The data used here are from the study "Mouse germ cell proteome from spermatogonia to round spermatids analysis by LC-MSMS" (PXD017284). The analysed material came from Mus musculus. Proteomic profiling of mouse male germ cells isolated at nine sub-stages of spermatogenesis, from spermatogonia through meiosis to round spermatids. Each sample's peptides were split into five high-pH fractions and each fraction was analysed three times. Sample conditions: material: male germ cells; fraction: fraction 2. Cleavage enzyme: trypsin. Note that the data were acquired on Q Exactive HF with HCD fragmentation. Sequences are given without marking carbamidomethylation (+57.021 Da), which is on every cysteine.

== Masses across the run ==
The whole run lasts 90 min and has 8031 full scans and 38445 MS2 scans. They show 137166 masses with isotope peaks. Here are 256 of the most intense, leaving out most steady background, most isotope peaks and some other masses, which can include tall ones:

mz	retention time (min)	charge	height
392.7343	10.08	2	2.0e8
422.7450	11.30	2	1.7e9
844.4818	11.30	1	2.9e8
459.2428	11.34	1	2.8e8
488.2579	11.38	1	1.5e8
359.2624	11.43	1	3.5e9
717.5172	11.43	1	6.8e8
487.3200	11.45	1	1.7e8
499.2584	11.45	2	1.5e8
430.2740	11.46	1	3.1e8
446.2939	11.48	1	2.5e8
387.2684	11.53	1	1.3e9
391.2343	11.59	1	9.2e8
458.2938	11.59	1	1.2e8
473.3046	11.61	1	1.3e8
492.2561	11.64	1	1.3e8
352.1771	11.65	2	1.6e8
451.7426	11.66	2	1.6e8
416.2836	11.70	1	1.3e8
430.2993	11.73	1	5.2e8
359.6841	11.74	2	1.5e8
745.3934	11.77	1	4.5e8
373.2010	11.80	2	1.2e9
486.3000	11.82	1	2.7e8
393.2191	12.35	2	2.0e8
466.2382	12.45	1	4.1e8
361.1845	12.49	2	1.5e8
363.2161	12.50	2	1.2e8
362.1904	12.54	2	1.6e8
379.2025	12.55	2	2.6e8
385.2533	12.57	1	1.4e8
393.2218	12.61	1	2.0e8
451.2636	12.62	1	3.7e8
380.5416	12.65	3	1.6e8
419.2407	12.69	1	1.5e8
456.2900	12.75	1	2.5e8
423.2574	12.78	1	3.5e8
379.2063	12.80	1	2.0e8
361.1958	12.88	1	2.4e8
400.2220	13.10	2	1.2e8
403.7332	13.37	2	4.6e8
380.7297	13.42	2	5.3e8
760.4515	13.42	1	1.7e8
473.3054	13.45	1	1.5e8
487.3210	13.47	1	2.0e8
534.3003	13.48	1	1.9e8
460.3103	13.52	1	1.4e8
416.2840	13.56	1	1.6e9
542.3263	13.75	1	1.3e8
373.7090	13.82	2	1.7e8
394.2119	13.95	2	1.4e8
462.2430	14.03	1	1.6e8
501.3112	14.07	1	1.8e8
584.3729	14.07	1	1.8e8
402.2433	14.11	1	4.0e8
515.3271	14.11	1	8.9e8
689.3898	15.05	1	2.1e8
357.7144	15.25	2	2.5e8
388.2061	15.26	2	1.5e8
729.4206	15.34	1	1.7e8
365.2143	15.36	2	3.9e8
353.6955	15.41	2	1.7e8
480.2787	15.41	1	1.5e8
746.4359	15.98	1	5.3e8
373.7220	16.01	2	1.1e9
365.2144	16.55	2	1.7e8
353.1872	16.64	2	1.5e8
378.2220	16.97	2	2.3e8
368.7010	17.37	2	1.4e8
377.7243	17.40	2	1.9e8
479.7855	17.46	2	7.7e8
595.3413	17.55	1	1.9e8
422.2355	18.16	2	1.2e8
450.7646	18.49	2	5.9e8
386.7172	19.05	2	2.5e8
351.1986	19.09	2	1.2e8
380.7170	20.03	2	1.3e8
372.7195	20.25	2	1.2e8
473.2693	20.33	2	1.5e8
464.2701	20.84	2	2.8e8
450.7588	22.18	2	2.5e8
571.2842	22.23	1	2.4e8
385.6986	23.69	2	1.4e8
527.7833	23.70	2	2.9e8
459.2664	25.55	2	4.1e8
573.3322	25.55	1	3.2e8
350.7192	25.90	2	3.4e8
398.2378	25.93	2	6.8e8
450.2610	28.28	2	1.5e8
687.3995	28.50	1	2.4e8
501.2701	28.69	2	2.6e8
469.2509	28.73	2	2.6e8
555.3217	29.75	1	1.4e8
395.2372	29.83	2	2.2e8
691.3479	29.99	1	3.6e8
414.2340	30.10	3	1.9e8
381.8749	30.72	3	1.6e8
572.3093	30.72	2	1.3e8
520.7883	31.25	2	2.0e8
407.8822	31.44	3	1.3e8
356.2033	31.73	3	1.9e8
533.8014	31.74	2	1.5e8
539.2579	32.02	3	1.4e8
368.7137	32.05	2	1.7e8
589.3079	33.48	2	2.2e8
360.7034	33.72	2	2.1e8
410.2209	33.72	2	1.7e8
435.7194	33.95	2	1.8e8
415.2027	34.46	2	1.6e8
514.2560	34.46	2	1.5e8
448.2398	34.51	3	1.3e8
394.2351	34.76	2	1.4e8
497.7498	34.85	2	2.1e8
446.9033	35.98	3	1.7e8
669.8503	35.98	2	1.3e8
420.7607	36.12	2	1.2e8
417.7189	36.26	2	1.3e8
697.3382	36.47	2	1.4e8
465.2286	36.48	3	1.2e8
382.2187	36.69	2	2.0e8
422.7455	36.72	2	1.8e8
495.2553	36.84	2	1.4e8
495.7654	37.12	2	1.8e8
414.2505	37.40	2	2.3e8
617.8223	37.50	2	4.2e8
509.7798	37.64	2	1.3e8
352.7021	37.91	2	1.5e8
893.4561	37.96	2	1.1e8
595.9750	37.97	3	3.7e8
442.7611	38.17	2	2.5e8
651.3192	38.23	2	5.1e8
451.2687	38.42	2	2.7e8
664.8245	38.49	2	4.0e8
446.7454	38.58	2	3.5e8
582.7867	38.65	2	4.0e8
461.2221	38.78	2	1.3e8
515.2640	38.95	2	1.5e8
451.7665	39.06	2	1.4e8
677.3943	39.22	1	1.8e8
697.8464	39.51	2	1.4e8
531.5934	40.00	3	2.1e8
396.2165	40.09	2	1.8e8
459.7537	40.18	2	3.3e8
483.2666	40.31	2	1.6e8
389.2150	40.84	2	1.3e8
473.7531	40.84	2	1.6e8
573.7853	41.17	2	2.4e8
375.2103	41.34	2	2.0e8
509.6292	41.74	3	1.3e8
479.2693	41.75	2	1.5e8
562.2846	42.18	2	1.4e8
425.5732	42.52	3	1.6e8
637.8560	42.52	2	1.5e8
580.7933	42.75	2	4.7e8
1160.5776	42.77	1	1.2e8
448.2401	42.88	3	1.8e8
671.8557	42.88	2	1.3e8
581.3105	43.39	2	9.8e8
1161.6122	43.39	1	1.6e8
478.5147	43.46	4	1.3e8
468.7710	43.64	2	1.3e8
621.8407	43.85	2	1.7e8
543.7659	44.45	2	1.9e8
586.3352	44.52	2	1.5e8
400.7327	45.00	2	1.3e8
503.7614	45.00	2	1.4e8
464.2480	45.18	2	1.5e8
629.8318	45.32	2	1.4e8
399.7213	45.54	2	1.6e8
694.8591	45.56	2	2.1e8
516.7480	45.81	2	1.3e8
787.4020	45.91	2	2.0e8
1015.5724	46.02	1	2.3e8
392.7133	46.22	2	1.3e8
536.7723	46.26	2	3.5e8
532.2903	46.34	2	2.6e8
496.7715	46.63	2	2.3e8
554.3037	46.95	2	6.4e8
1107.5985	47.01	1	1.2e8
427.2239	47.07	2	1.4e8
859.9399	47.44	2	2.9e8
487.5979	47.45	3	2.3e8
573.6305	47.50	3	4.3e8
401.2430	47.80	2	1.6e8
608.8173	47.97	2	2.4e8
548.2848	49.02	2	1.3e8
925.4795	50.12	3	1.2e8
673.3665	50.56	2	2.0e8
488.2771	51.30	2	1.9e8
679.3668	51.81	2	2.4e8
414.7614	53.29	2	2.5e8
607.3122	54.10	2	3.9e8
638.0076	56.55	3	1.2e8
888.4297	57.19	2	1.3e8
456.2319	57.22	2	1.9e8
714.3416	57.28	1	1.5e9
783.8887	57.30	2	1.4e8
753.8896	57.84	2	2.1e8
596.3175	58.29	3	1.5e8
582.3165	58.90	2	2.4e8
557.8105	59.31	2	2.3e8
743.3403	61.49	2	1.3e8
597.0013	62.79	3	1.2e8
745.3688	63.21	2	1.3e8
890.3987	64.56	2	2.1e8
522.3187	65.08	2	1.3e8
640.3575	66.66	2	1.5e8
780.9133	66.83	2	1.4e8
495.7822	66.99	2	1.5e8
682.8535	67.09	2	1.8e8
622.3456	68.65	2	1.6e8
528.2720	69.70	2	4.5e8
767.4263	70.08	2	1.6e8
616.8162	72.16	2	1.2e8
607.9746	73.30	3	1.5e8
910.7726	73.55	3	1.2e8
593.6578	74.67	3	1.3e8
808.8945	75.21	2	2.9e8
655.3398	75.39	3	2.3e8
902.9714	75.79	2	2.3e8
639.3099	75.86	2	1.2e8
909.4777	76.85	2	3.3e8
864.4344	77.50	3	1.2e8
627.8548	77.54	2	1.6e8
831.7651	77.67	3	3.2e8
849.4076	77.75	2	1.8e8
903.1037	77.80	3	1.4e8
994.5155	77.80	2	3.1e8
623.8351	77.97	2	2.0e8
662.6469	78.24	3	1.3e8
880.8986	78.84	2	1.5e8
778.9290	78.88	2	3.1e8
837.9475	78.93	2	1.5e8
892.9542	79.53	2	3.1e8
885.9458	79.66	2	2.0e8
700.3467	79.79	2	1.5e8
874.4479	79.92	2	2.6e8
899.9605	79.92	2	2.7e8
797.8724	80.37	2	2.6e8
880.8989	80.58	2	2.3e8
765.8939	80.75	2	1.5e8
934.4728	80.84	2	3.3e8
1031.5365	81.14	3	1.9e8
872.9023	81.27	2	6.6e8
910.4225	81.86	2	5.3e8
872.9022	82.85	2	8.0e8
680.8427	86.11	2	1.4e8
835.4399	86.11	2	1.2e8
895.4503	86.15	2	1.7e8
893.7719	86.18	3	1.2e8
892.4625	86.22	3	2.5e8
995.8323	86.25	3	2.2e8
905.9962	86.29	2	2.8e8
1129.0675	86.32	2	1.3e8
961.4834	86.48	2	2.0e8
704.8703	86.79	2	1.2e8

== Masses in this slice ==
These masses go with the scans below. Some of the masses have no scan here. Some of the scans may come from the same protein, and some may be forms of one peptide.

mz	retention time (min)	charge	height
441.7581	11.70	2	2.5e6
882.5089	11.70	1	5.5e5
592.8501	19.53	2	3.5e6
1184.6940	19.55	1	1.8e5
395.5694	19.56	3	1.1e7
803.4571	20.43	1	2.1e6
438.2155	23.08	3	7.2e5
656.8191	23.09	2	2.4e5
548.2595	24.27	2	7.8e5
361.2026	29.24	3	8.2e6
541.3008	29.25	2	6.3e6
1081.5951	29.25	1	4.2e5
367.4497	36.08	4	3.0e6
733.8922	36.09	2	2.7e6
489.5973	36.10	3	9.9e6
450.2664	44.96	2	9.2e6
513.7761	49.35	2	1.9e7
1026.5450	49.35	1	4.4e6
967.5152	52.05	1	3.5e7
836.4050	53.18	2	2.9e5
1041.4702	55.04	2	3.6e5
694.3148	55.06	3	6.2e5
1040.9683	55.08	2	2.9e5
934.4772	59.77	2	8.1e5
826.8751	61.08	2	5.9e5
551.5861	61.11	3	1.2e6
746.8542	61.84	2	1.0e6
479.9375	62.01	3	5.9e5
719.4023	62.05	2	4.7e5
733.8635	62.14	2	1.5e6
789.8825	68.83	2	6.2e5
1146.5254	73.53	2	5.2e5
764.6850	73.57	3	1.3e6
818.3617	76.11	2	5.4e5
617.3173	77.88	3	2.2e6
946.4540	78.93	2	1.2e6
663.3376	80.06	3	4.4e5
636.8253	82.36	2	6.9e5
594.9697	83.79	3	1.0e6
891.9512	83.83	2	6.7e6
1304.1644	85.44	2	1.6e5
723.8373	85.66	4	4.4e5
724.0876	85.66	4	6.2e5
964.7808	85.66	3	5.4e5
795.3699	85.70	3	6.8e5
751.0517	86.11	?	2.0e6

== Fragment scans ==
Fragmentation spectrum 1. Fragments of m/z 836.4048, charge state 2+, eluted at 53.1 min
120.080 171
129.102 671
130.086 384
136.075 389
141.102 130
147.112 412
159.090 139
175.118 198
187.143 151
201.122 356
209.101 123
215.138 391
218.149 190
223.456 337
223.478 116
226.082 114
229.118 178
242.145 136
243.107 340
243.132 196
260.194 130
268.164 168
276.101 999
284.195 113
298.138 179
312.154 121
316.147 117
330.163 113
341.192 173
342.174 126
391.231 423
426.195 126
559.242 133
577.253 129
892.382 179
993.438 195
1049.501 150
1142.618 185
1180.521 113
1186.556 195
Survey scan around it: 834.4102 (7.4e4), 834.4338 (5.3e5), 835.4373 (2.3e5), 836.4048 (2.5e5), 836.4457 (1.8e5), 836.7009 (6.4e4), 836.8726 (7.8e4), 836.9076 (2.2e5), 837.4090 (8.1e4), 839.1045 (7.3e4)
Assigned peaks: 147.112 y1; 391.231 y3; 1049.501 y8; 1186.556 y9; 229.118 b2; 316.147 b3; 1180.521 b10; 129.102 y1-18; 130.086 y1-17; 298.138 b3-18; 201.122 a2; 120.080 imm. F; 159.090 imm. W
ID: EVSVAHQWENTPFK, 99%
Protein: CASP8-associated protein 2 (Casp8ap2, Q9WUF3)

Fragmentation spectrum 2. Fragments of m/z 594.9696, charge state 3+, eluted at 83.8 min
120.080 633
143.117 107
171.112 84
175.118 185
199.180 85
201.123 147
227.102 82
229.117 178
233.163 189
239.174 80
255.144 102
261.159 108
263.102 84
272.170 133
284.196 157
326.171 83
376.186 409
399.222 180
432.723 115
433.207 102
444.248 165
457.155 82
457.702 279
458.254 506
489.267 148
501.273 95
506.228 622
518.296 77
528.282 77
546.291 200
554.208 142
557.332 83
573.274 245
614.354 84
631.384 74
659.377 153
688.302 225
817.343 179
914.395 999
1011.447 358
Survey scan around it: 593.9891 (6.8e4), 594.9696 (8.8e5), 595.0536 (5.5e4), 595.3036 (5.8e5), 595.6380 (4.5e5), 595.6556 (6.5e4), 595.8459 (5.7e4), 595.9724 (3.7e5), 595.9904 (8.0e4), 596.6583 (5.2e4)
Assigned peaks: 175.118 y1; 272.170 y2; 458.254 y3; 573.274 y4; 688.302 y5; 817.343 y6; 914.395 y7; 457.702 y7(2+); 1011.447 y8; 506.228 y8(2+); 261.159 b2; 376.186 b3; 489.267 b4; 659.377 b6; 255.144 y2-17; 233.163 a2; 143.117 internal IG-28; 171.112 internal IG; 201.123 internal DL-28; 227.102 internal PE; 229.117 internal DL; 263.102 internal FD; 284.196 internal LIG; 399.222 internal DLIG; 457.155 internal PEDD; 554.208 internal PPEDD; 120.080 imm. F
ID: IFDLIGLPPEDDWPR, 99%
Protein: Cyclin-dependent kinase 4 (Cdk4, P30285)

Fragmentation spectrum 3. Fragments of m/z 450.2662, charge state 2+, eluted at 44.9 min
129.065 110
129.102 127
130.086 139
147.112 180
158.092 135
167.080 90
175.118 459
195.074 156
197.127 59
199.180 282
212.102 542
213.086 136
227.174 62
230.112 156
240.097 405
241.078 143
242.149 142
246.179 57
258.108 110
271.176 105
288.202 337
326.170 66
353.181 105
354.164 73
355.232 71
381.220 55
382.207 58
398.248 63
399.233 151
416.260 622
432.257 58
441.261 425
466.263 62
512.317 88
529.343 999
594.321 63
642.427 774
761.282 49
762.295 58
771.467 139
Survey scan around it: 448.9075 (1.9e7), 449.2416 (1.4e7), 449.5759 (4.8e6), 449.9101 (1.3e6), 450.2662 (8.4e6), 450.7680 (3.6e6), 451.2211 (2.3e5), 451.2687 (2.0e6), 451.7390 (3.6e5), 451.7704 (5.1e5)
Assigned peaks: 175.118 y1; 288.202 y2; 416.260 y3; 529.343 y4; 642.427 y5; 771.467 y6; 258.108 b2; 158.092 y1-17; 271.176 y2-17; 398.248 y3-18; 399.233 y3-17; 512.317 y4-17; 240.097 b2-18; 241.078 b2-17; 353.181 b3-18; 354.164 b3-17; 466.263 b4-18; 594.321 b5-18; 230.112 a2; 441.261 precursor-18(2+); 199.180 internal IL-28; 227.174 internal IL; 242.149 internal LQ; 355.232 internal ILQ
ID: QEILQLR, 60%; or QELLQLR, 35%
These differ only by I and L, which have the same mass.
Protein: NACHT, LRR and PYD domains-containing protein 4C (Nlrp4c, Q3TKR3) (or a close relative)

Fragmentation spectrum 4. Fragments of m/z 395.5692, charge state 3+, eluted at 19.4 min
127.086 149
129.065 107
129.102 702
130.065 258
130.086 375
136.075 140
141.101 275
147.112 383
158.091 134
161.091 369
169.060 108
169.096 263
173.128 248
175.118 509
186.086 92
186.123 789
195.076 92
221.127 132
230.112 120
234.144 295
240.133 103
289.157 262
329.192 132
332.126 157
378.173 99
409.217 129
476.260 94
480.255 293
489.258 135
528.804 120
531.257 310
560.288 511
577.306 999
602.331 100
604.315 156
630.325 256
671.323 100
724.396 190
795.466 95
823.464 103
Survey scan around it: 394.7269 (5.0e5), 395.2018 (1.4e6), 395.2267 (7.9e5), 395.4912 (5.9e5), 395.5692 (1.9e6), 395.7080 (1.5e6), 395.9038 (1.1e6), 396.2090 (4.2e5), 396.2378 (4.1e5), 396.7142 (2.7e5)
Assigned peaks: 147.112 y1; 234.144 y2; 528.804 y9(2+); 129.102 y1-18; 130.086 y1-17
ID: KDERPILVSK, 90%
Protein: Ubiquitin carboxyl-terminal hydrolase 26 (Usp26, Q99MX1)

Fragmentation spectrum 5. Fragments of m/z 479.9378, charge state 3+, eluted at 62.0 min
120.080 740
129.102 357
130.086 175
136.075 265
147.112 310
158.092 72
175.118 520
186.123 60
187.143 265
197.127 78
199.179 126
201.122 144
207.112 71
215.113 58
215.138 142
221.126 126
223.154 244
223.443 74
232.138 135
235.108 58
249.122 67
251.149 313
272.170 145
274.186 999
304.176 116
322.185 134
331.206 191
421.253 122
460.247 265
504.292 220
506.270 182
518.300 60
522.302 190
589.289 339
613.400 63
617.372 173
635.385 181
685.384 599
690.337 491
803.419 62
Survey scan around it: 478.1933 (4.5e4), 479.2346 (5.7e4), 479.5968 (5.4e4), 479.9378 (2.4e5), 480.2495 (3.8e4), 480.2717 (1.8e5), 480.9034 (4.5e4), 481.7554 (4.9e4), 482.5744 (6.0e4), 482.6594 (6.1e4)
Assigned peaks: 175.118 y1; 232.138 y2; 331.206 y3; 460.247 y4; 589.289 y5; 690.337 y6; 803.419 y7; 251.149 b2; 322.185 b3; 421.253 b4; 522.302 b5; 635.385 b6; 158.092 y1-17; 215.113 y2-17; 304.176 b3-18; 504.292 b5-18; 617.372 b6-18; 223.154 a2; 187.143 internal TL-28; 197.127 internal TL-18; 201.122 internal VT; 215.138 internal TL
ID: HLAVTLLTEEVGR, 99%
Protein: Zinc finger SWIM domain-containing protein 1 (Zswim1, Q9CWV7)

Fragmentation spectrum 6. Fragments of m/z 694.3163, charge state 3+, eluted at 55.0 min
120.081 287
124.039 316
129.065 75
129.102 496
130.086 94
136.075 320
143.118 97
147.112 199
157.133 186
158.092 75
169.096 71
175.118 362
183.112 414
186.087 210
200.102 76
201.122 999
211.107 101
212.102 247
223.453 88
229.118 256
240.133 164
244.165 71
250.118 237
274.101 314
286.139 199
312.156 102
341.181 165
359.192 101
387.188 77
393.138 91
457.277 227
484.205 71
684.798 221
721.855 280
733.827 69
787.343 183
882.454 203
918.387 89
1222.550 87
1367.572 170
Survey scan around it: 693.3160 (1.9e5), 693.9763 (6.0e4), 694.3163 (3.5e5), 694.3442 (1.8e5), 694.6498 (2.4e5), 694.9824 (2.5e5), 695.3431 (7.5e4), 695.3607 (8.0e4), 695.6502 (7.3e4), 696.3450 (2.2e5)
Assigned peaks: 147.112 y1; 787.343 y6; 918.387 y7; 1367.572 y11; 733.827 y12(2+); 229.118 b2; 129.102 y1-18; 130.086 y1-17; 211.107 b2-18; 312.156 b3-18; 484.205 b5-18; 201.122 a2; 274.101 internal TDG; 286.139 internal DGI; 387.188 internal TDGI; 120.081 imm. F
ID: EVTDGIVSTFNMHQQSCK, 90%
Protein: Neuron navigator 1 (Nav1, Q8CH77)

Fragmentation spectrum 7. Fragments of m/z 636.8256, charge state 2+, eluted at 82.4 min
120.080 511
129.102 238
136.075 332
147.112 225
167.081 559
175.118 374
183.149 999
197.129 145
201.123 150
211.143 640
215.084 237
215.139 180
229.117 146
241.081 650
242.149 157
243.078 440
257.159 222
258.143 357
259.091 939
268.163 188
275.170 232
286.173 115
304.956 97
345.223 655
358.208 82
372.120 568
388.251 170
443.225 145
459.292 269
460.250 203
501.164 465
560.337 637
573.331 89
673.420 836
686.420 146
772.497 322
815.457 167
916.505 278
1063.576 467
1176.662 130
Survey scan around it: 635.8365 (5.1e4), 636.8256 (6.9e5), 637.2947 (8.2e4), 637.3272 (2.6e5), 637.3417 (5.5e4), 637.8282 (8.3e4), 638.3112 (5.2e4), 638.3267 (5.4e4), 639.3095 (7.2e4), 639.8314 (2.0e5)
Assigned peaks: 147.112 y1; 275.170 y2; 388.251 y3; 459.292 y4; 560.337 y5; 673.420 y6; 772.497 y7; 243.078 b2; 372.120 b3; 501.164 b4; 129.102 y1-18; 257.159 y2-18; 258.143 y2-17; 215.084 a2; 268.163 internal LTA-18; 286.173 internal LTA
ID: (pyro)-QMEEVLTALQK, 99%
Protein: Protein Mis18-alpha (Mis18a, Q9CZJ6)

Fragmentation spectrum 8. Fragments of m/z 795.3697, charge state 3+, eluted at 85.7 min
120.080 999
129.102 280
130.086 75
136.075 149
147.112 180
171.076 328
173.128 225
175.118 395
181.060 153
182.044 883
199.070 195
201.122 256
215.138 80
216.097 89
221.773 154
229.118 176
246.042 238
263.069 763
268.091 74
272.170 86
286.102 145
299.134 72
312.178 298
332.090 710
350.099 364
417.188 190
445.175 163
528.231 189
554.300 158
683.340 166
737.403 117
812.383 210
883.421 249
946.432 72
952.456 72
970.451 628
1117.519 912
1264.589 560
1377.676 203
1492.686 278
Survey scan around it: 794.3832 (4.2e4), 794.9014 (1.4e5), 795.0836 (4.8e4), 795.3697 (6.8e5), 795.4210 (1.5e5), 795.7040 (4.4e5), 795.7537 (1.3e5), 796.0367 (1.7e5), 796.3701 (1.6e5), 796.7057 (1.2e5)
Assigned peaks: 175.118 y1; 312.178 y2; 554.300 y4; 683.340 y5; 812.383 y6; 883.421 y7; 970.451 y8; 1117.519 y9; 1264.589 y10; 1377.676 y11; 1492.686 y12; 263.069 b2; 350.099 b3; 199.070 b2-64; 286.102 b3-64; 332.090 b3-18; 445.175 b4-18; 173.128 internal SI-28; 201.122 internal SI; 215.138 internal TL; 216.097 internal QS; 229.118 internal LD; 120.080 imm. F
ID: DM(ox)SIQSTLDLFFSAEELEHR, 99%
Protein: Ubiquitin carboxyl-terminal hydrolase 26 (Usp26, Q99MX1)

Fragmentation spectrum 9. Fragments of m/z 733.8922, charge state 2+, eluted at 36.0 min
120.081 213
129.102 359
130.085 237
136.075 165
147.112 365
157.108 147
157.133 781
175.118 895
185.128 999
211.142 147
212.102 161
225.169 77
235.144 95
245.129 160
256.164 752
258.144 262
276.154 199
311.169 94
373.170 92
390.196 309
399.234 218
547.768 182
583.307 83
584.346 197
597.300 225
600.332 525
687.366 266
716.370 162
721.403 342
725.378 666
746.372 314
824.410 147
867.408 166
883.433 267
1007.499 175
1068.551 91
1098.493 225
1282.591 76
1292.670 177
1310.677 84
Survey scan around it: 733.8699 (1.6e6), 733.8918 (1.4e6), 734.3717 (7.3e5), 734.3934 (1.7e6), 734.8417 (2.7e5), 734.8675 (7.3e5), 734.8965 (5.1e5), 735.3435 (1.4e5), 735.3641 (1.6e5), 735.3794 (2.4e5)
Assigned peaks: 175.118 y1; 584.346 y5; 721.403 y6; 1068.551 y9; 1310.677 y11; 399.234 b3; 746.372 b6; 883.433 b7; 547.768 b9(2+); 597.300 b10(2+); 1292.670 b11; 157.108 y1-18; 725.378 precursor-17(2+); 311.169 internal PNV; 120.081 imm. F
ID: RLEAFEHPNVVR, 99%
Protein: Cyclin-dependent kinase 4 (Cdk4, P30285)
Apparently also in the isolation window: ALALNCHSPINEK [z=2] - 147.112 y1; 185.128 b2; 256.164 b3; 276.154 y2; 390.196 y3; 600.332 y5; 687.366 y6; 867.408 b8; 1098.493 y9

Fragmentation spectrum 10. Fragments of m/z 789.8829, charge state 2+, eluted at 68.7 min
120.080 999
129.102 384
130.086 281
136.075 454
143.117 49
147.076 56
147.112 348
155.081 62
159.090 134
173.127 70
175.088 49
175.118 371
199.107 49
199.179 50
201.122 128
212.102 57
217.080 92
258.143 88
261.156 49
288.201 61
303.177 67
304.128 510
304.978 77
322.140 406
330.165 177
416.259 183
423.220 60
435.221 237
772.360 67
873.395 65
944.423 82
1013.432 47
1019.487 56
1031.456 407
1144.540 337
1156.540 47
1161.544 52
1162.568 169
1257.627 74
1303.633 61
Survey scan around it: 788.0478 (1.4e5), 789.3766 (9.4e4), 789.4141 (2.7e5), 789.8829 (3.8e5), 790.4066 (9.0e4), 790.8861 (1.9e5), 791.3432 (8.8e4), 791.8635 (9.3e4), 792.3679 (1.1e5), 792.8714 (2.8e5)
Assigned peaks: 147.112 y1; 423.220 y3; 873.395 y7; 944.423 y8; 1031.456 y9; 1144.540 y10; 1257.627 y11; 322.140 b3; 435.221 b4; 1156.540 b11; 129.102 y1-18; 130.086 y1-17; 258.143 y2-18; 304.128 b3-18; 147.076 a2; 173.127 internal IS-28; 199.107 internal TP; 201.122 internal IS; 261.156 internal FL; 120.080 imm. F
ID: SSFLISATPETFEK + a sodium ion in place of a proton (+21.982 Da) (site open), 90%
Protein: NACHT, LRR and PYD domains-containing protein 4C (Nlrp4c, Q3TKR3)

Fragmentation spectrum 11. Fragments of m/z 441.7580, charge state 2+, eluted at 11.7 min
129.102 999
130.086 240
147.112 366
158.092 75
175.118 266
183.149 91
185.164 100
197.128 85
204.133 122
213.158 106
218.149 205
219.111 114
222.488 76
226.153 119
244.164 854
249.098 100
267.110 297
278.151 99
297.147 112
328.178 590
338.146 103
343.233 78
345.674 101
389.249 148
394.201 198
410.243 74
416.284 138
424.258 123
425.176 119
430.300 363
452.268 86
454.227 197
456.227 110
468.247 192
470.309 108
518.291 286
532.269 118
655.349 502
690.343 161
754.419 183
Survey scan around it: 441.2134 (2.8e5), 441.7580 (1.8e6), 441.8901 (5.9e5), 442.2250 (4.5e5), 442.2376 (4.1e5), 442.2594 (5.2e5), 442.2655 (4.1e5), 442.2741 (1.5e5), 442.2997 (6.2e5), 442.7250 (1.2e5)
Assigned peaks: 175.118 y1; 389.249 y3; 518.291 y4; 655.349 y5; 328.178 y5(2+); 754.419 y6; 158.092 y1-17
ID: KVHETLR, 99%
Protein: Small subunit processome component 20 homolog (Utp20, Q5XG71)

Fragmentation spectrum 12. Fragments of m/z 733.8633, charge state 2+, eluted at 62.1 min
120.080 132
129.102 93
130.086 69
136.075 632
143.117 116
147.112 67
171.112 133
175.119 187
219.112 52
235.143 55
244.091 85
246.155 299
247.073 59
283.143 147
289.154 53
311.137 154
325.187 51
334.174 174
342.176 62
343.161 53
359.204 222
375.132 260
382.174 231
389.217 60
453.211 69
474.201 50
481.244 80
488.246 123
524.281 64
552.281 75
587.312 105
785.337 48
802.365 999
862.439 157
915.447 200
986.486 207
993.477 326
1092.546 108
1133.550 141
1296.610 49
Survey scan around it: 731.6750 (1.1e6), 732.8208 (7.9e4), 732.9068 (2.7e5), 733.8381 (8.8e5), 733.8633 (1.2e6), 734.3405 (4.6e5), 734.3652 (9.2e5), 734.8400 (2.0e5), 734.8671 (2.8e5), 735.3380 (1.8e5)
Assigned peaks: 175.119 y1; 246.155 y2; 802.365 y7; 915.447 y8; 986.486 y9; 1133.550 y10; 1296.610 y11; 171.112 b2; 334.174 b3; 481.244 b4; 552.281 b5; 785.337 y7-17; 143.117 a2; 524.281 a5; 219.112 internal FA; 244.091 internal NE; 283.143 internal YF-28; 311.137 internal YF; 382.174 internal YFA; 120.080 imm. F; 136.075 imm. Y
ID: AVYFAIPTNEDAR, 99%
Protein: Zinc finger SWIM domain-containing protein 1 (Zswim1, Q9CWV7)

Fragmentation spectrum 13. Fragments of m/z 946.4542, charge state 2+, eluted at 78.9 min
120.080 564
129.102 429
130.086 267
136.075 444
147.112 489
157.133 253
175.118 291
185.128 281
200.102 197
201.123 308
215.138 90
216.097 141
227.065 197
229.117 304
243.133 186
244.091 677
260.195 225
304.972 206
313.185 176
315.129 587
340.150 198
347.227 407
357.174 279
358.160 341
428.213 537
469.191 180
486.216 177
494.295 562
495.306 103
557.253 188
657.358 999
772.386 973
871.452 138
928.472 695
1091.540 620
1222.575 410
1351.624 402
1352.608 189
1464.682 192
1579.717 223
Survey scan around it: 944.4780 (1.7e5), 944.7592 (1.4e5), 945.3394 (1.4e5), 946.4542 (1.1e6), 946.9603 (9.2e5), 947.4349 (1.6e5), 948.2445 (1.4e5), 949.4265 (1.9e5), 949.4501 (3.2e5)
Assigned peaks: 147.112 y1; 260.195 y2; 347.227 y3; 494.295 y4; 657.358 y5; 772.386 y6; 871.452 y7; 928.472 y8; 1091.540 y9; 1222.575 y10; 1351.624 y11; 1579.717 y13; 185.128 b2; 313.185 b3; 428.213 b4; 129.102 y1-18; 130.086 y1-17; 157.133 a2; 200.102 internal AQ; 201.123 internal SI; 215.138 internal LE-28; 216.097 internal QD-28; 229.117 internal DL; 243.133 internal LE; 244.091 internal QD; 315.129 internal AQD; 340.150 internal DLE-18; 357.174 internal QDL; 358.160 internal DLE; 486.216 internal QDLE; 120.080 imm. F; 136.075 imm. Y
ID: IAQDLEMYGVN(deam)YFSIK, 99%
Protein: Moesin (Msn, P26041)

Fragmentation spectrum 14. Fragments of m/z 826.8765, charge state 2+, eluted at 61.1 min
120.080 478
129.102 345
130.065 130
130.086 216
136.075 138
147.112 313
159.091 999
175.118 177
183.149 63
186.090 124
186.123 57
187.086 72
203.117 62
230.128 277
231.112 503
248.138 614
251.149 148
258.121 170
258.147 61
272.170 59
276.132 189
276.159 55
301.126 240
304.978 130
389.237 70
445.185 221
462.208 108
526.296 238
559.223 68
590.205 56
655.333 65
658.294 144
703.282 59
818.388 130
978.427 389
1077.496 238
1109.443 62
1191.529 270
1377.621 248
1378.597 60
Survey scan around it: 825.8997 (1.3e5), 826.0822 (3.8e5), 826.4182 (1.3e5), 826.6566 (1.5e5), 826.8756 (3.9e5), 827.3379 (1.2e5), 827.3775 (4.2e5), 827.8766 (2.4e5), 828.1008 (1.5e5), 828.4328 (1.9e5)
Assigned peaks: 147.112 y1; 276.159 y2; 389.237 y3; 526.296 y4; 655.333 y5; 818.388 y6; 978.427 y7; 1077.496 y8; 1191.529 y9; 276.132 b2; 462.208 b3; 1377.621 b10; 129.102 y1-18; 130.086 y1-17; 258.147 y2-18; 258.121 b2-18; 445.185 b3-17; 559.223 b4-17; 658.294 b5-17; 1109.443 b8-18; 248.138 a2; 251.149 internal HL; 301.126 internal WN; 120.080 imm. F; 136.075 imm. Y; 159.091 imm. W
ID: QFWNVCYEHLEK, 99%
Protein: Small subunit processome component 20 homolog (Utp20, Q5XG71)

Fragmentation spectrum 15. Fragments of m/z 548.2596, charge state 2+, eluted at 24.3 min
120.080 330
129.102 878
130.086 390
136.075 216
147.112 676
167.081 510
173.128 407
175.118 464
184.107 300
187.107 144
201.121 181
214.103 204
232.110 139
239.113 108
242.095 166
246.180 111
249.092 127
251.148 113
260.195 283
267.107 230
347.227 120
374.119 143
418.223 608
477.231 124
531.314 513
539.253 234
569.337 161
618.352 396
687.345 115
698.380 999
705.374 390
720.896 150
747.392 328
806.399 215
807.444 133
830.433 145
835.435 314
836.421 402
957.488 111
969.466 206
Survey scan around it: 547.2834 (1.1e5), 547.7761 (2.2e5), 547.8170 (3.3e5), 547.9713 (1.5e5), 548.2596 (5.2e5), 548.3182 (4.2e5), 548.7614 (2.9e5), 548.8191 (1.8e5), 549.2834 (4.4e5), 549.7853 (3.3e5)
Assigned peaks: 147.112 y1; 246.180 y2; 347.227 y3; 531.314 y5; 705.374 y7; 836.421 y8; 129.102 y1-18; 130.086 y1-17; 242.095 b2-18; 374.119 b3-17; 232.110 a2; 539.253 precursor-18(2+)
ID: QMMSSPSTVK, 99%
Protein: BRCA1-associated RING domain protein 1 (Bard1, O70445)

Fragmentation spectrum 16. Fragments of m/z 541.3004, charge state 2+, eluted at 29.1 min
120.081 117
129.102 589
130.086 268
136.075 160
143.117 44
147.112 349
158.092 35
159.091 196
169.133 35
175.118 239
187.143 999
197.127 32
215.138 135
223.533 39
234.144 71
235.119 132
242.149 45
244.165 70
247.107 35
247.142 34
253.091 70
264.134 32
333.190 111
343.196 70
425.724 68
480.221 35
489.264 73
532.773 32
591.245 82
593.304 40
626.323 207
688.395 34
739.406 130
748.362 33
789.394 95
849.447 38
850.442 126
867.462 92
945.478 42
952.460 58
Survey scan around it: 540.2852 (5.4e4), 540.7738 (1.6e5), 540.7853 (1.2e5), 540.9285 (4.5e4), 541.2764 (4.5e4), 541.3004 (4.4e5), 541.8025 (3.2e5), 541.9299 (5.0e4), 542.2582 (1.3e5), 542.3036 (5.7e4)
Assigned peaks: 147.112 y1; 489.264 y4; 626.323 y5; 739.406 y6; 867.462 y7; 215.138 b2; 343.196 b3; 129.102 y1-18; 130.086 y1-17; 849.447 y7-18; 850.442 y7-17; 425.724 y7-17(2+); 197.127 b2-18; 187.143 a2; 242.149 internal LQ; 253.091 internal HD; 480.221 internal LHDN
ID: TLQLHDNIK, 99%
Protein: Ubiquitin carboxyl-terminal hydrolase 26 (Usp26, Q99MX1)

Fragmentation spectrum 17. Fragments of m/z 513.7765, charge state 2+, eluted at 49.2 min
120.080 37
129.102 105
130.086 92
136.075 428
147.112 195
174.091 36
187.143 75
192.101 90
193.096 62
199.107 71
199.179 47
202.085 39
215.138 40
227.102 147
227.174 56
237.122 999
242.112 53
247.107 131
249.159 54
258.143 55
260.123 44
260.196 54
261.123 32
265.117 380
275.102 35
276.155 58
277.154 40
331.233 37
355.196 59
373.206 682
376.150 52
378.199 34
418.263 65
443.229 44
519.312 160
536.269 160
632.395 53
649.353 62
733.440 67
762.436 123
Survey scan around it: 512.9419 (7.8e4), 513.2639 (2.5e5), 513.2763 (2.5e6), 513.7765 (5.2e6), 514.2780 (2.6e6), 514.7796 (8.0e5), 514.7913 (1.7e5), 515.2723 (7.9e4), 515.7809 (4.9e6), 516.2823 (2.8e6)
Assigned peaks: 147.112 y1; 276.155 y2; 373.206 y3; 536.269 y4; 649.353 y5; 762.436 y6; 265.117 b2; 378.199 b3; 129.102 y1-18; 130.086 y1-17; 258.143 y2-18; 355.196 y3-18; 260.123 y4-17(2+); 247.107 b2-18; 237.122 a2; 199.107 internal PE-28; 199.179 internal LL-28; 227.102 internal PE; 227.174 internal LL; 249.159 internal YL-28; 261.123 internal YP; 277.154 internal YL; 136.075 imm. Y
ID: TYLLYPEK, 99%
Protein: Ubiquitin carboxyl-terminal hydrolase 26 (Usp26, Q99MX1)

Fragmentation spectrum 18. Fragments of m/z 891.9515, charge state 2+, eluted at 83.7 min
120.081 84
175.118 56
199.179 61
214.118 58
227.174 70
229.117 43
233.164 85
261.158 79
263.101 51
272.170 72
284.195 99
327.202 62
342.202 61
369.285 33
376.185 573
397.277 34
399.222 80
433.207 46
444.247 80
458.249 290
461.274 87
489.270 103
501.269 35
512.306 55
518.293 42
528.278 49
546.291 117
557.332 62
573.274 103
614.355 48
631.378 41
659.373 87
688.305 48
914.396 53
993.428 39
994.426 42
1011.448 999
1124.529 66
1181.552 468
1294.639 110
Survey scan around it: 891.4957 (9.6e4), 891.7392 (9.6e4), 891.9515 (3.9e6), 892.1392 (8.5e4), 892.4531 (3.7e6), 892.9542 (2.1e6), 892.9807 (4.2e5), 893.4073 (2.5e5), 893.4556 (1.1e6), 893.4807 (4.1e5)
The same neutral mass as scan 2, at another charge and at about the same time. Shared peaks include scan 2's b6, y1, y2, y3, y4, y5, y7 and y8.
Assigned peaks: 175.118 y1; 272.170 y2; 458.249 y3; 573.274 y4; 688.305 y5; 914.396 y7; 1011.448 y8; 1124.529 y9; 1181.552 y10; 1294.639 y11; 261.158 b2; 376.185 b3; 489.270 b4; 659.373 b6; 993.428 y8-18; 994.426 y8-17; 233.164 a2; 461.274 a4; 631.378 a6; 199.179 internal LI-28; 227.174 internal LI; 229.117 internal DL; 263.101 internal FD; 284.195 internal LIG; 342.202 internal DLI; 397.277 internal LIGL; 399.222 internal DLIG; 120.081 imm. F
ID: IFDLIGLPPEDDWPR, 99%
Protein: Cyclin-dependent kinase 4 (Cdk4, P30285)

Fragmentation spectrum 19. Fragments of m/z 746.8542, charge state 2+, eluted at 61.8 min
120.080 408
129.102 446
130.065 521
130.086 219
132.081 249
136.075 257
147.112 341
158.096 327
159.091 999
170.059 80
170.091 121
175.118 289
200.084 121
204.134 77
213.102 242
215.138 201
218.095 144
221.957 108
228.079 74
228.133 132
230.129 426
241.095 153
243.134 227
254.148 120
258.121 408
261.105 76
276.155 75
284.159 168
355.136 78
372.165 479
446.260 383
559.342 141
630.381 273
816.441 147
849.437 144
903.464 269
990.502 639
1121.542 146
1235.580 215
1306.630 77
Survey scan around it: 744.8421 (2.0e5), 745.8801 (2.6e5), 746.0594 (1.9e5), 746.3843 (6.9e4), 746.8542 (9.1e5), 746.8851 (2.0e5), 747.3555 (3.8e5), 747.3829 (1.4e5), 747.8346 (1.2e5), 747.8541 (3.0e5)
Assigned peaks: 147.112 y1; 276.155 y2; 446.260 y4; 559.342 y5; 630.381 y6; 816.441 y8; 903.464 y9; 990.502 y10; 1121.542 y11; 1235.580 y12; 1306.630 y13; 258.121 b2; 372.165 b3; 129.102 y1-18; 130.086 y1-17; 355.136 b3-17; 230.129 a2; 215.138 internal LE-28; 243.134 internal LE; 159.091 imm. W
ID: WANMSSADALGLEK, 99%
Protein: Protein Mis18-alpha (Mis18a, Q9CZJ6)

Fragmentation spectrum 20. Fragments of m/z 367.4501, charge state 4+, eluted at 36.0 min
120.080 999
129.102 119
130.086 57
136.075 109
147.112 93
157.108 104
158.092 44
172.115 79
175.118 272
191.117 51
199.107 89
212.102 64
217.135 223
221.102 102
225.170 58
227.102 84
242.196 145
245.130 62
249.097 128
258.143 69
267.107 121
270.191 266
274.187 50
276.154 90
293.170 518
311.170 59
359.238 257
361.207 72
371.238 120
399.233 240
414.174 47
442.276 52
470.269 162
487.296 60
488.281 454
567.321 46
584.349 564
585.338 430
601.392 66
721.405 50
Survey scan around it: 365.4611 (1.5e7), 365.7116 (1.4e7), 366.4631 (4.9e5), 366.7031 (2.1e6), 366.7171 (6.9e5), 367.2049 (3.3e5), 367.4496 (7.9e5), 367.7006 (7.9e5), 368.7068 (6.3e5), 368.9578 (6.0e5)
The same neutral mass as scan 9, at another charge and at about the same time. Recurring here: scan 9's b3, y1, y5 and y6.
Assigned peaks: 175.118 y1; 274.187 y2; 487.296 y4; 584.349 y5; 721.405 y6; 361.207 y6(2+); 270.191 b2; 399.233 b3; 470.269 b4; 157.108 y1-18; 158.092 y1-17; 567.321 y5-17; 191.117 b3-18(2+); 242.196 a2; 371.238 a3; 442.276 a4; 212.102 internal PN; 249.097 internal EH-18; 267.107 internal EH; 311.170 internal PNV; 414.174 internal FEH; 120.080 imm. F
ID: RLEAFEHPNVVR, 99%
Protein: Cyclin-dependent kinase 4 (Cdk4, P30285)

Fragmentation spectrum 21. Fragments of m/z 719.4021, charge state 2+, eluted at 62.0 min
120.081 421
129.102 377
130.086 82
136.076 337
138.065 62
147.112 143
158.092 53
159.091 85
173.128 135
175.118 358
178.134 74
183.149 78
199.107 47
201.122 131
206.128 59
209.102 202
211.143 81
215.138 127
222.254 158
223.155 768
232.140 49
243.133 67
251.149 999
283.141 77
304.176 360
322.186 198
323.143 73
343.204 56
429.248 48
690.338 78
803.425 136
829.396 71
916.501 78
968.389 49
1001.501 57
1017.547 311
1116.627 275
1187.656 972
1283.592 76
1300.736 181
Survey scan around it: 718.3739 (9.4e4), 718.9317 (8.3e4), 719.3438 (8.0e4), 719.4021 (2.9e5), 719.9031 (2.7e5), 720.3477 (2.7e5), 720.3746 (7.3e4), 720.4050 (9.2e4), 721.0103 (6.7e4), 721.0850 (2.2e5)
The same neutral mass as scan 5, in a different charge state and at about the same time. Shared peaks include scan 5's b2, b3, y1, y2, y6 and y7.
Assigned peaks: 175.118 y1; 232.140 y2; 690.338 y6; 803.425 y7; 916.501 y8; 1017.547 y9; 1116.627 y10; 1187.656 y11; 1300.736 y12; 251.149 b2; 322.186 b3; 158.092 y1-17; 304.176 b3-18; 223.155 a2; 173.128 internal VT-28; 201.122 internal VT; 215.138 internal TL
ID: HLAVTLLTEEVGR, 99%
Protein: Zinc finger SWIM domain-containing protein 1 (Zswim1, Q9CWV7)

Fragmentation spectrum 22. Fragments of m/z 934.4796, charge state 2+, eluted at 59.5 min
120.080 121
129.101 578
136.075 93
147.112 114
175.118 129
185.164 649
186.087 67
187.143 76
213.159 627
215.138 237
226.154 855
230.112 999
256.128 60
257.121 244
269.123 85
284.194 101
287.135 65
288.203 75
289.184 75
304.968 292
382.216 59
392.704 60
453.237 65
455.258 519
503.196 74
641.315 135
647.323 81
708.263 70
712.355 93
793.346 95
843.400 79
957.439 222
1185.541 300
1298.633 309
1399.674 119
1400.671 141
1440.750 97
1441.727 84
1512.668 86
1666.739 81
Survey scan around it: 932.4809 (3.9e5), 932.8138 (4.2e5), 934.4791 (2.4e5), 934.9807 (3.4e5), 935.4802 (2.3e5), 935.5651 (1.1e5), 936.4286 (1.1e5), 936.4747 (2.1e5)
Assigned peaks: 230.112 y2; 455.258 y4; 641.315 y6; 712.355 y7; 843.400 y8; 957.439 y9; 1185.541 y11; 1298.633 y12; 1399.674 y13; 213.159 b2; 284.194 b3; 185.164 a2; 186.087 internal GQ; 187.143 internal TL-28; 215.138 internal TL; 226.154 internal PK; 257.121 internal AGQ; 269.123 internal GQT-18; 287.135 internal GQT; 1400.671 y13 M+1
ID: VLAGQTLDINMAGEPKPN, 99%
Protein: RNA-binding protein Raly (Raly, Q64012)

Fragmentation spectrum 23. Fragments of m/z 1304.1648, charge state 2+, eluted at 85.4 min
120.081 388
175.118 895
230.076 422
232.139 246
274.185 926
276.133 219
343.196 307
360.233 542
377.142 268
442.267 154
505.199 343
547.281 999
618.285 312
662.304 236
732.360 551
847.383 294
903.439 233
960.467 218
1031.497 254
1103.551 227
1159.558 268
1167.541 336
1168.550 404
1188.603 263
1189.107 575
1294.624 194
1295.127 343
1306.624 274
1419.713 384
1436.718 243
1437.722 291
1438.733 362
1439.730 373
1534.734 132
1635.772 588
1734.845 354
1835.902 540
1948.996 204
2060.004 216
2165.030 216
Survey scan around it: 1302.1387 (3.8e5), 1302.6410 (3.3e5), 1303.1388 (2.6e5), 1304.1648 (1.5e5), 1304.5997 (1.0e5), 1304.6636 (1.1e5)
Assigned peaks: 175.118 y1; 232.139 y2; 360.233 y3; 732.360 y6; 847.383 y7; 960.467 y8; 1031.497 y9; 1159.558 y10; 1306.624 y11; 1419.713 y12; 1534.734 y13; 1635.772 y14; 1734.845 y15; 1835.902 y16; 1948.996 y17; 2165.030 y19; 343.196 b4; 442.267 b5; 2060.004 y18-18; 1295.127 precursor-17(2+); 276.133 internal FQ; 120.081 imm. F
ID: TALGVSELTVTDLFQAIDQEDKGR selected as M+1, 99%
Protein: Lysophosphatidylcholine acyltransferase 1 (Lpcat1, Q3TFD2)

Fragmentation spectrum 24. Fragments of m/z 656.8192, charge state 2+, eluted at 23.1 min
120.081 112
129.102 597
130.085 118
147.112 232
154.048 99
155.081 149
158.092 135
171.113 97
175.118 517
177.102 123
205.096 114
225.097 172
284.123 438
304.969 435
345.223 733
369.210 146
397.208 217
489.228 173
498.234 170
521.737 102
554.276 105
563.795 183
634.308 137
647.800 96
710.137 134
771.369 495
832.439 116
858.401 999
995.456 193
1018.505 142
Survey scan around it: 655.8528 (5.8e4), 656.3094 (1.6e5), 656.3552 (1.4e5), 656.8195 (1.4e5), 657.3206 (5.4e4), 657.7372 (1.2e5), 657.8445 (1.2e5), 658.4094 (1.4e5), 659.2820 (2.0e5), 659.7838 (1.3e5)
Assigned peaks: 175.118 y1; 345.223 y3; 634.308 y6; 771.369 y7; 858.401 y8; 995.456 y9; 498.234 y9(2+); 205.096 b2; 158.092 y1-17; 489.228 y9-18(2+); 177.102 a2; 171.113 internal GL; 225.097 internal HS; 120.081 imm. F
ID: GFIHSHSSDGLR, 99%
Protein: E3 ubiquitin-protein ligase RNF213 (Rnf213, E9Q555)

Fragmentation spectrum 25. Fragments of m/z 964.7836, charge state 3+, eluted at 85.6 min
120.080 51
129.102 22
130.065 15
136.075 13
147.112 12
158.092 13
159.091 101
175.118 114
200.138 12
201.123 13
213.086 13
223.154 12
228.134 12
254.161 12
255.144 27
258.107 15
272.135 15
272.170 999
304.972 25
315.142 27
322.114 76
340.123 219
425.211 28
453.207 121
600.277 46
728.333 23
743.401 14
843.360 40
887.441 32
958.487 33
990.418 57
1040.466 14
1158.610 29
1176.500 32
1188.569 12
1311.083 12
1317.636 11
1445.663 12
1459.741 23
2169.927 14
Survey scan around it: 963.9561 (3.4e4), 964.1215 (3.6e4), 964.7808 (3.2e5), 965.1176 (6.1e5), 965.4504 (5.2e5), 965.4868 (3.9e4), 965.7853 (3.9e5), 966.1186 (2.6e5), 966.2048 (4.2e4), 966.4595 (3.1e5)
Assigned peaks: 175.118 y1; 272.170 y2; 743.401 y6; 958.487 y8; 1158.610 y10; 1459.741 y13; 340.123 b3; 453.207 b4; 600.277 b5; 728.333 b6; 843.360 b7; 990.418 b8; 1176.500 b9; 1311.083 b22(2+); 158.092 y1-17; 254.161 y2-18; 255.144 y2-17; 322.114 b3-18; 425.211 a4; 200.138 internal LN-28; 201.123 internal SL; 213.086 internal DP; 228.134 internal LN; 258.107 internal QE; 315.142 internal WQ; 120.080 imm. F; 159.091 imm. W
ID: DSHIFQDFWQETAESLNTLDKDPR, 99%
Protein: E3 ubiquitin-protein ligase RNF213 (Rnf213, E9Q555)

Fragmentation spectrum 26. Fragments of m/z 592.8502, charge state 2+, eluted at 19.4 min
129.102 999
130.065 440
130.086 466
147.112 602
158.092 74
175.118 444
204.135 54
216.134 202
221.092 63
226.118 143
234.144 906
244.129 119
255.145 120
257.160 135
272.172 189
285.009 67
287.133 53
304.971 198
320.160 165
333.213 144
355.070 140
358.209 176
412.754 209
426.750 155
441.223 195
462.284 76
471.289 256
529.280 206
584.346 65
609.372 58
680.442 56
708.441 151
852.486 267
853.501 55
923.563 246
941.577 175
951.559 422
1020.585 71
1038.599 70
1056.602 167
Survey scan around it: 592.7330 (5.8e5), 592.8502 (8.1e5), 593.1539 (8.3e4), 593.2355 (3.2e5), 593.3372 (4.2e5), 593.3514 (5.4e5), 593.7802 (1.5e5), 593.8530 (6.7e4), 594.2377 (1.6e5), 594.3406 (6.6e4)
Assigned peaks: 147.112 y1; 234.144 y2; 333.213 y3; 941.577 y8; 471.289 y8(2+); 1056.602 y9; 244.129 b2; 529.280 b4; 852.486 b7; 426.750 b7(2+); 951.559 b8; 1038.599 b9; 129.102 y1-18; 130.086 y1-17; 923.563 y8-18; 462.284 y8-18(2+); 226.118 b2-18; 1020.585 b9-18; 216.134 a2; 584.346 precursor-17(2+)
ID: KDERPILVSK, 99%
Protein: Ubiquitin carboxyl-terminal hydrolase 26 (Usp26, Q99MX1)

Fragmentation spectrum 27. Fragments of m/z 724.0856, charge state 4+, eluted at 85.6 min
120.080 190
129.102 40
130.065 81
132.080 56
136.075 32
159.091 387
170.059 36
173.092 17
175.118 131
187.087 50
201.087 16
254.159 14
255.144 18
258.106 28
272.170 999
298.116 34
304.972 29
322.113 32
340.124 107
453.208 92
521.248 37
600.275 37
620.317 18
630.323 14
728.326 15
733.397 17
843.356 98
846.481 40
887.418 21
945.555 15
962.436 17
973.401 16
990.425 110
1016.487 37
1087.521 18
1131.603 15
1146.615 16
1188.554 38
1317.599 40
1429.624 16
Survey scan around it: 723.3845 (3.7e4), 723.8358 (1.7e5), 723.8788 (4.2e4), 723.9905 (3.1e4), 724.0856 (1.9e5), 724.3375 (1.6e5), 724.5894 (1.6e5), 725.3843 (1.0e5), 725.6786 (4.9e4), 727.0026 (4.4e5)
Assigned peaks: 175.118 y1; 272.170 y2; 630.323 y5; 340.124 b3; 453.208 b4; 600.275 b5; 728.326 b6; 843.356 b7; 990.425 b8; 254.159 y2-18; 255.144 y2-17; 1016.487 y17-18(2+); 322.113 b3-18; 973.401 b8-17; 962.436 a8; 173.092 internal TA; 201.087 internal AE; 258.106 internal QE; 120.080 imm. F; 159.091 imm. W
ID: DSHIFQDFWQETAESLNTLDKDPR selected as M+1, 70%; or DSHIFQDFWQETAESLN(deam)TLDKDPR, 15%; or something else, 15%
Either deamidation, or the instrument picked a heavier isotope.
Protein: E3 ubiquitin-protein ligase RNF213 (Rnf213, E9Q555)

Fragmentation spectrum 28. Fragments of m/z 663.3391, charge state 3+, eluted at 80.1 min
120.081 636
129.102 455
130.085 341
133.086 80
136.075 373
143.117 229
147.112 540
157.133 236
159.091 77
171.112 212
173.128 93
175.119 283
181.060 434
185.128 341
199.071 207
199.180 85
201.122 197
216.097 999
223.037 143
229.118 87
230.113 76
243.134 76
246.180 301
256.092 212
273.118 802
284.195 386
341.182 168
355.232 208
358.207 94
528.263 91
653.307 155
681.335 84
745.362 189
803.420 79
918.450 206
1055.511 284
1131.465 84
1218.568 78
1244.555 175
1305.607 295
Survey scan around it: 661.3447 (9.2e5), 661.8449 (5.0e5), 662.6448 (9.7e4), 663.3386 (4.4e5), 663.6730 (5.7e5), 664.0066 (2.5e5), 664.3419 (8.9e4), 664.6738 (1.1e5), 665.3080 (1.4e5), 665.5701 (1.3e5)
Assigned peaks: 147.112 y1; 246.180 y2; 803.420 y6; 918.450 y7; 1055.511 y8; 528.263 y8(2+); 1218.568 y9; 1305.607 y10; 653.307 y10(2+); 745.362 y12(2+); 216.097 b2; 273.118 b3; 129.102 y1-18; 130.085 y1-17; 199.071 b2-17; 256.092 b3-17; 143.117 internal GI-28; 157.133 internal IA-28; 171.112 internal GI; 173.128 internal LS-28; 185.128 internal IA; 201.122 internal LS; 243.134 internal EI; 284.195 internal GII; 355.232 internal GIIA; 136.075 imm. Y; 159.091 imm. W
ID: SQGIIALSYHDWEEIVK, 99%
Protein: Non-structural maintenance of chromosomes element 4 (Nsmce4a, G3XA30)

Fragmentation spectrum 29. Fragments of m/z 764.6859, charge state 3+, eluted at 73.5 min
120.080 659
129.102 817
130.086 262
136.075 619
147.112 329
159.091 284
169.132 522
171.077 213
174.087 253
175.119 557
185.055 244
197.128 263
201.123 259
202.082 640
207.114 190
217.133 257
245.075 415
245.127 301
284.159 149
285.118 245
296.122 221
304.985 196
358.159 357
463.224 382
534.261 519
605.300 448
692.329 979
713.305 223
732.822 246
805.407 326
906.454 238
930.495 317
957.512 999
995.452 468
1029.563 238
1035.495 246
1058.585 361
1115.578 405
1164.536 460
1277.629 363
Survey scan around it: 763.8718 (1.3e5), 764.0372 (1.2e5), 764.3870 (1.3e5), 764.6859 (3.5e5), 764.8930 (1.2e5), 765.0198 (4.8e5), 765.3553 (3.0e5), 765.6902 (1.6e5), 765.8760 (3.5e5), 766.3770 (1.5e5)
Assigned peaks: 175.119 y1; 463.224 y4; 534.261 y5; 605.300 y6; 692.329 y7; 805.407 y8; 906.454 y9; 1035.495 y10; 1164.536 y11; 1277.629 y12; 995.452 y18(2+); 202.082 b2; 185.055 b2-17; 285.118 b3-18; 174.087 a2; 201.123 internal LS; 217.133 internal PF-28; 245.127 internal PF; 713.305 internal PFMAEH; 120.080 imm. F
ID: NSTPFMAEHLEETLSAASSNR, 99%
Protein: Eukaryotic translation initiation factor 4E transporter (Eif4enif1, Q9EST3)

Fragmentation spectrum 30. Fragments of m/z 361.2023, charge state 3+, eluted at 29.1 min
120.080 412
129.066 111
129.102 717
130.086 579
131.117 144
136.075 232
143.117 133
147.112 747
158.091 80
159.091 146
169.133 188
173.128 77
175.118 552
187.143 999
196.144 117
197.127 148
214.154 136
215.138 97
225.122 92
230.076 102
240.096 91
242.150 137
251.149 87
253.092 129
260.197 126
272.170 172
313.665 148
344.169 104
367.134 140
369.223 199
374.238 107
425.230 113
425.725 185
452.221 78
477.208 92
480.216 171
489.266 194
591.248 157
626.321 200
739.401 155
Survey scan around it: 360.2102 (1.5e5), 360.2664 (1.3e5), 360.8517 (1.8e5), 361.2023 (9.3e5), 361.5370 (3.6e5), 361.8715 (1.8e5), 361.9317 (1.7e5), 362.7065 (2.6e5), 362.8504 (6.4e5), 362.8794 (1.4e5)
The same neutral mass as scan 16, in a different charge state and at about the same time. Shared peaks include that scan's b2, y1, y4, y5 and y6.
Assigned peaks: 147.112 y1; 260.197 y2; 374.238 y3; 489.266 y4; 626.321 y5; 313.665 y5(2+); 739.401 y6; 215.138 b2; 129.102 y1-18; 130.086 y1-17; 425.230 y7-18(2+); 425.725 y7-17(2+); 197.127 b2-18; 187.143 a2; 214.154 internal LQ-28; 230.076 internal DN; 242.150 internal LQ; 251.149 internal LH; 253.092 internal HD; 367.134 internal HDN; 480.216 internal LHDN
ID: TLQLHDNIK, 99%
Protein: Ubiquitin carboxyl-terminal hydrolase 26 (Usp26, Q99MX1)

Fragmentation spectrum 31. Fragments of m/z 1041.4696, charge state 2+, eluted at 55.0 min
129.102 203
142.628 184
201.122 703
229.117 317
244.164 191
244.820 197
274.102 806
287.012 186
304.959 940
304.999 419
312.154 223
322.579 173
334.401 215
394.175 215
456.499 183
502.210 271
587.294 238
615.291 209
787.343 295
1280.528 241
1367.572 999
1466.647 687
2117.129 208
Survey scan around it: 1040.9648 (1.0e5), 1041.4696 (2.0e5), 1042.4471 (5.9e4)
Assigned peaks: 394.175 y3; 787.343 y6; 1280.528 y10; 1367.572 y11; 1466.647 y12; 229.117 b2; 502.210 b5; 615.291 b6; 129.102 y1-18; 312.154 b3-18; 201.122 a2; 587.294 a6; 274.102 internal TDG
ID: EVTDGIVSTFNMHQQSCK selected as M+1, 90%
Protein: Neuron navigator 1 (Nav1, Q8CH77)

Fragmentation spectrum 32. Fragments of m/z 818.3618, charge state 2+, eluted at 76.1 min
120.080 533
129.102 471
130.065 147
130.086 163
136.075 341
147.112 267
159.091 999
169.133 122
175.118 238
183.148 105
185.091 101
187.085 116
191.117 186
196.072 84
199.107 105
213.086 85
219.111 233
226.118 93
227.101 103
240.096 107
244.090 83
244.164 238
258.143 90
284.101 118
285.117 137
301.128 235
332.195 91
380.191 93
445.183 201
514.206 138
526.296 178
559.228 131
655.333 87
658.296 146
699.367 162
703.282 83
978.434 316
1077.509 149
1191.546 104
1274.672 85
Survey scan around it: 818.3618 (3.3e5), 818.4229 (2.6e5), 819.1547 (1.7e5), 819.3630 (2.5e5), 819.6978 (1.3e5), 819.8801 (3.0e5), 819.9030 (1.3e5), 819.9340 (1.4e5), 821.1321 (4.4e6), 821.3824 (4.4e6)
Relative to scan 14, this peptide measures about 17.03 Da lighter. The peaks in common include that scan's y1, y4, y5, y7, y8 and y9. Shifted by that mass: scan 14's b3 to 445.183.
Assigned peaks: 147.112 y1; 526.296 y4; 655.333 y5; 978.434 y7; 1077.509 y8; 1191.546 y9; 445.183 b3; 559.228 b4; 658.296 b5; 129.102 y1-18; 130.086 y1-17; 258.143 y2-18; 301.128 internal WN; 380.191 internal EHL; 120.080 imm. F; 136.075 imm. Y; 159.091 imm. W
ID: (pyro)-QFWNVCYEHLEK, 99%
Protein: Small subunit processome component 20 homolog (Utp20, Q5XG71)

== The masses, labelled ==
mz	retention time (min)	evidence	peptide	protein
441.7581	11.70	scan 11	KVHETLR	Utp20
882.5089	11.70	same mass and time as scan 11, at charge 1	KVHETLR	Utp20
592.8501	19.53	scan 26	KDERPILVSK	Usp26
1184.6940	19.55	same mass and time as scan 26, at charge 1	KDERPILVSK	Usp26
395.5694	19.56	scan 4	KDERPILVSK	Usp26
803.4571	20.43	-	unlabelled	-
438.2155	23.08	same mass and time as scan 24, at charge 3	GFIHSHSSDGLR	Rnf213
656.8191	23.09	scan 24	GFIHSHSSDGLR	Rnf213
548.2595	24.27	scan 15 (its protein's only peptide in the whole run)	QMMSSPSTVK	Bard1 (rests on one peptide)
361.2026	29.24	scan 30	TLQLHDNIK	Usp26
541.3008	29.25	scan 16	TLQLHDNIK	Usp26
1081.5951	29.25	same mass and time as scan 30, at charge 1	TLQLHDNIK	Usp26
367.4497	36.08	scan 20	RLEAFEHPNVVR	Cdk4
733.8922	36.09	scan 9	RLEAFEHPNVVR	Cdk4
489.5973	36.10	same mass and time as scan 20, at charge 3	RLEAFEHPNVVR	Cdk4
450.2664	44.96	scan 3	QEILQLR (I or L uncertain)	Nlrp4c (or a close relative)
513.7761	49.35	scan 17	TYLLYPEK	Usp26
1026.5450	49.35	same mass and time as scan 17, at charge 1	TYLLYPEK	Usp26
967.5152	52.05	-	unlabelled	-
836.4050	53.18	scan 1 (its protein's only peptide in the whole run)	EVSVAHQWENTPFK	Casp8ap2 (rests on one peptide)
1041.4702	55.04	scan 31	EVTDGIVSTFNMHQQSCK selected as M+1	Nav1
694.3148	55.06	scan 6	EVTDGIVSTFNMHQQSCK	Nav1
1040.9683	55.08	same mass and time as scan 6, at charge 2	EVTDGIVSTFNMHQQSCK	Nav1
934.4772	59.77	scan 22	VLAGQTLDINMAGEPKPN	Raly
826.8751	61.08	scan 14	QFWNVCYEHLEK	Utp20
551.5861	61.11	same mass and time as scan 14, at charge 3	QFWNVCYEHLEK	Utp20
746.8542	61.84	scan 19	WANMSSADALGLEK	Mis18a
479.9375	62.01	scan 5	HLAVTLLTEEVGR	Zswim1
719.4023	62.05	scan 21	HLAVTLLTEEVGR	Zswim1
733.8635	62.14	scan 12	AVYFAIPTNEDAR	Zswim1
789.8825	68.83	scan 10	SSFLISATPETFEK with a sodium ion in place of a proton (+21.982 Da); the site is not settled	Nlrp4c
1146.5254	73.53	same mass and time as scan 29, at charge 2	NSTPFMAEHLEETLSAASSNR	Eif4enif1
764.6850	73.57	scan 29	NSTPFMAEHLEETLSAASSNR	Eif4enif1
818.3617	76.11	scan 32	(pyro)-QFWNVCYEHLEK	Utp20
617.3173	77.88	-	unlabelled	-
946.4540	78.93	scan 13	IAQDLEMYGVN(deam)YFSIK	Msn
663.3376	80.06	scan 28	SQGIIALSYHDWEEIVK	Nsmce4a
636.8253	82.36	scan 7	(pyro)-QMEEVLTALQK	Mis18a
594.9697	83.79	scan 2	IFDLIGLPPEDDWPR	Cdk4
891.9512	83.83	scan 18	IFDLIGLPPEDDWPR	Cdk4
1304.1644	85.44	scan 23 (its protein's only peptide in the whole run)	TALGVSELTVTDLFQAIDQEDKGR selected as M+1	Lpcat1 (rests on one peptide)
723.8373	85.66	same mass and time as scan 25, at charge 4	DSHIFQDFWQETAESLNTLDKDPR	Rnf213
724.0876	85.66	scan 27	DSHIFQDFWQETAESLNTLDKDPR selected as M+1 (uncertain)	Rnf213
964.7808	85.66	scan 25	DSHIFQDFWQETAESLNTLDKDPR	Rnf213
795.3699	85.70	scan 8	DM(ox)SIQSTLDLFFSAEELEHR	Usp26
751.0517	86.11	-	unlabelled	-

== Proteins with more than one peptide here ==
- Scans 2, 9, 18 and 20: 2 peptides of Cyclin-dependent kinase 4 (Cdk4, P30285). These scans cover residues 62-73 and 226-240 of its 303 residues.
- Scans 3 and 10: 2 peptides of NACHT, LRR and PYD domains-containing protein 4C (Nlrp4c, Q3TKR3). These scans cover residues 31-37 and 272-285 of its 982 residues. 1 of the peptides could also come from a close relative.
- Scans 4, 8, 16, 17, 26 and 30: 4 peptides of Ubiquitin carboxyl-terminal hydrolase 26 (Usp26, Q99MX1). These scans cover residues 49-57, 276-283, 466-485 and 524-533 of its 835 residues.
- Scans 5, 12 and 21: 2 peptides of Zinc finger SWIM domain-containing protein 1 (Zswim1, Q9CWV7). These scans cover residues 81-93 and 410-422 of its 455 residues.
- Scans 7 and 19: 2 peptides of Protein Mis18-alpha (Mis18a, Q9CZJ6). These scans cover residues 25-38 and 178-188 of its 204 residues.
- Scans 11, 14 and 32: 2 peptides of Small subunit processome component 20 homolog (Utp20, Q5XG71). These scans cover residues 754-765 and 1999-2005 of its 2788 residues.
- Scans 24, 25 and 27: 2 peptides of E3 ubiquitin-protein ligase RNF213 (Rnf213, E9Q555). These scans cover residues 1205-1228 and 4754-4765 of its 5148 residues.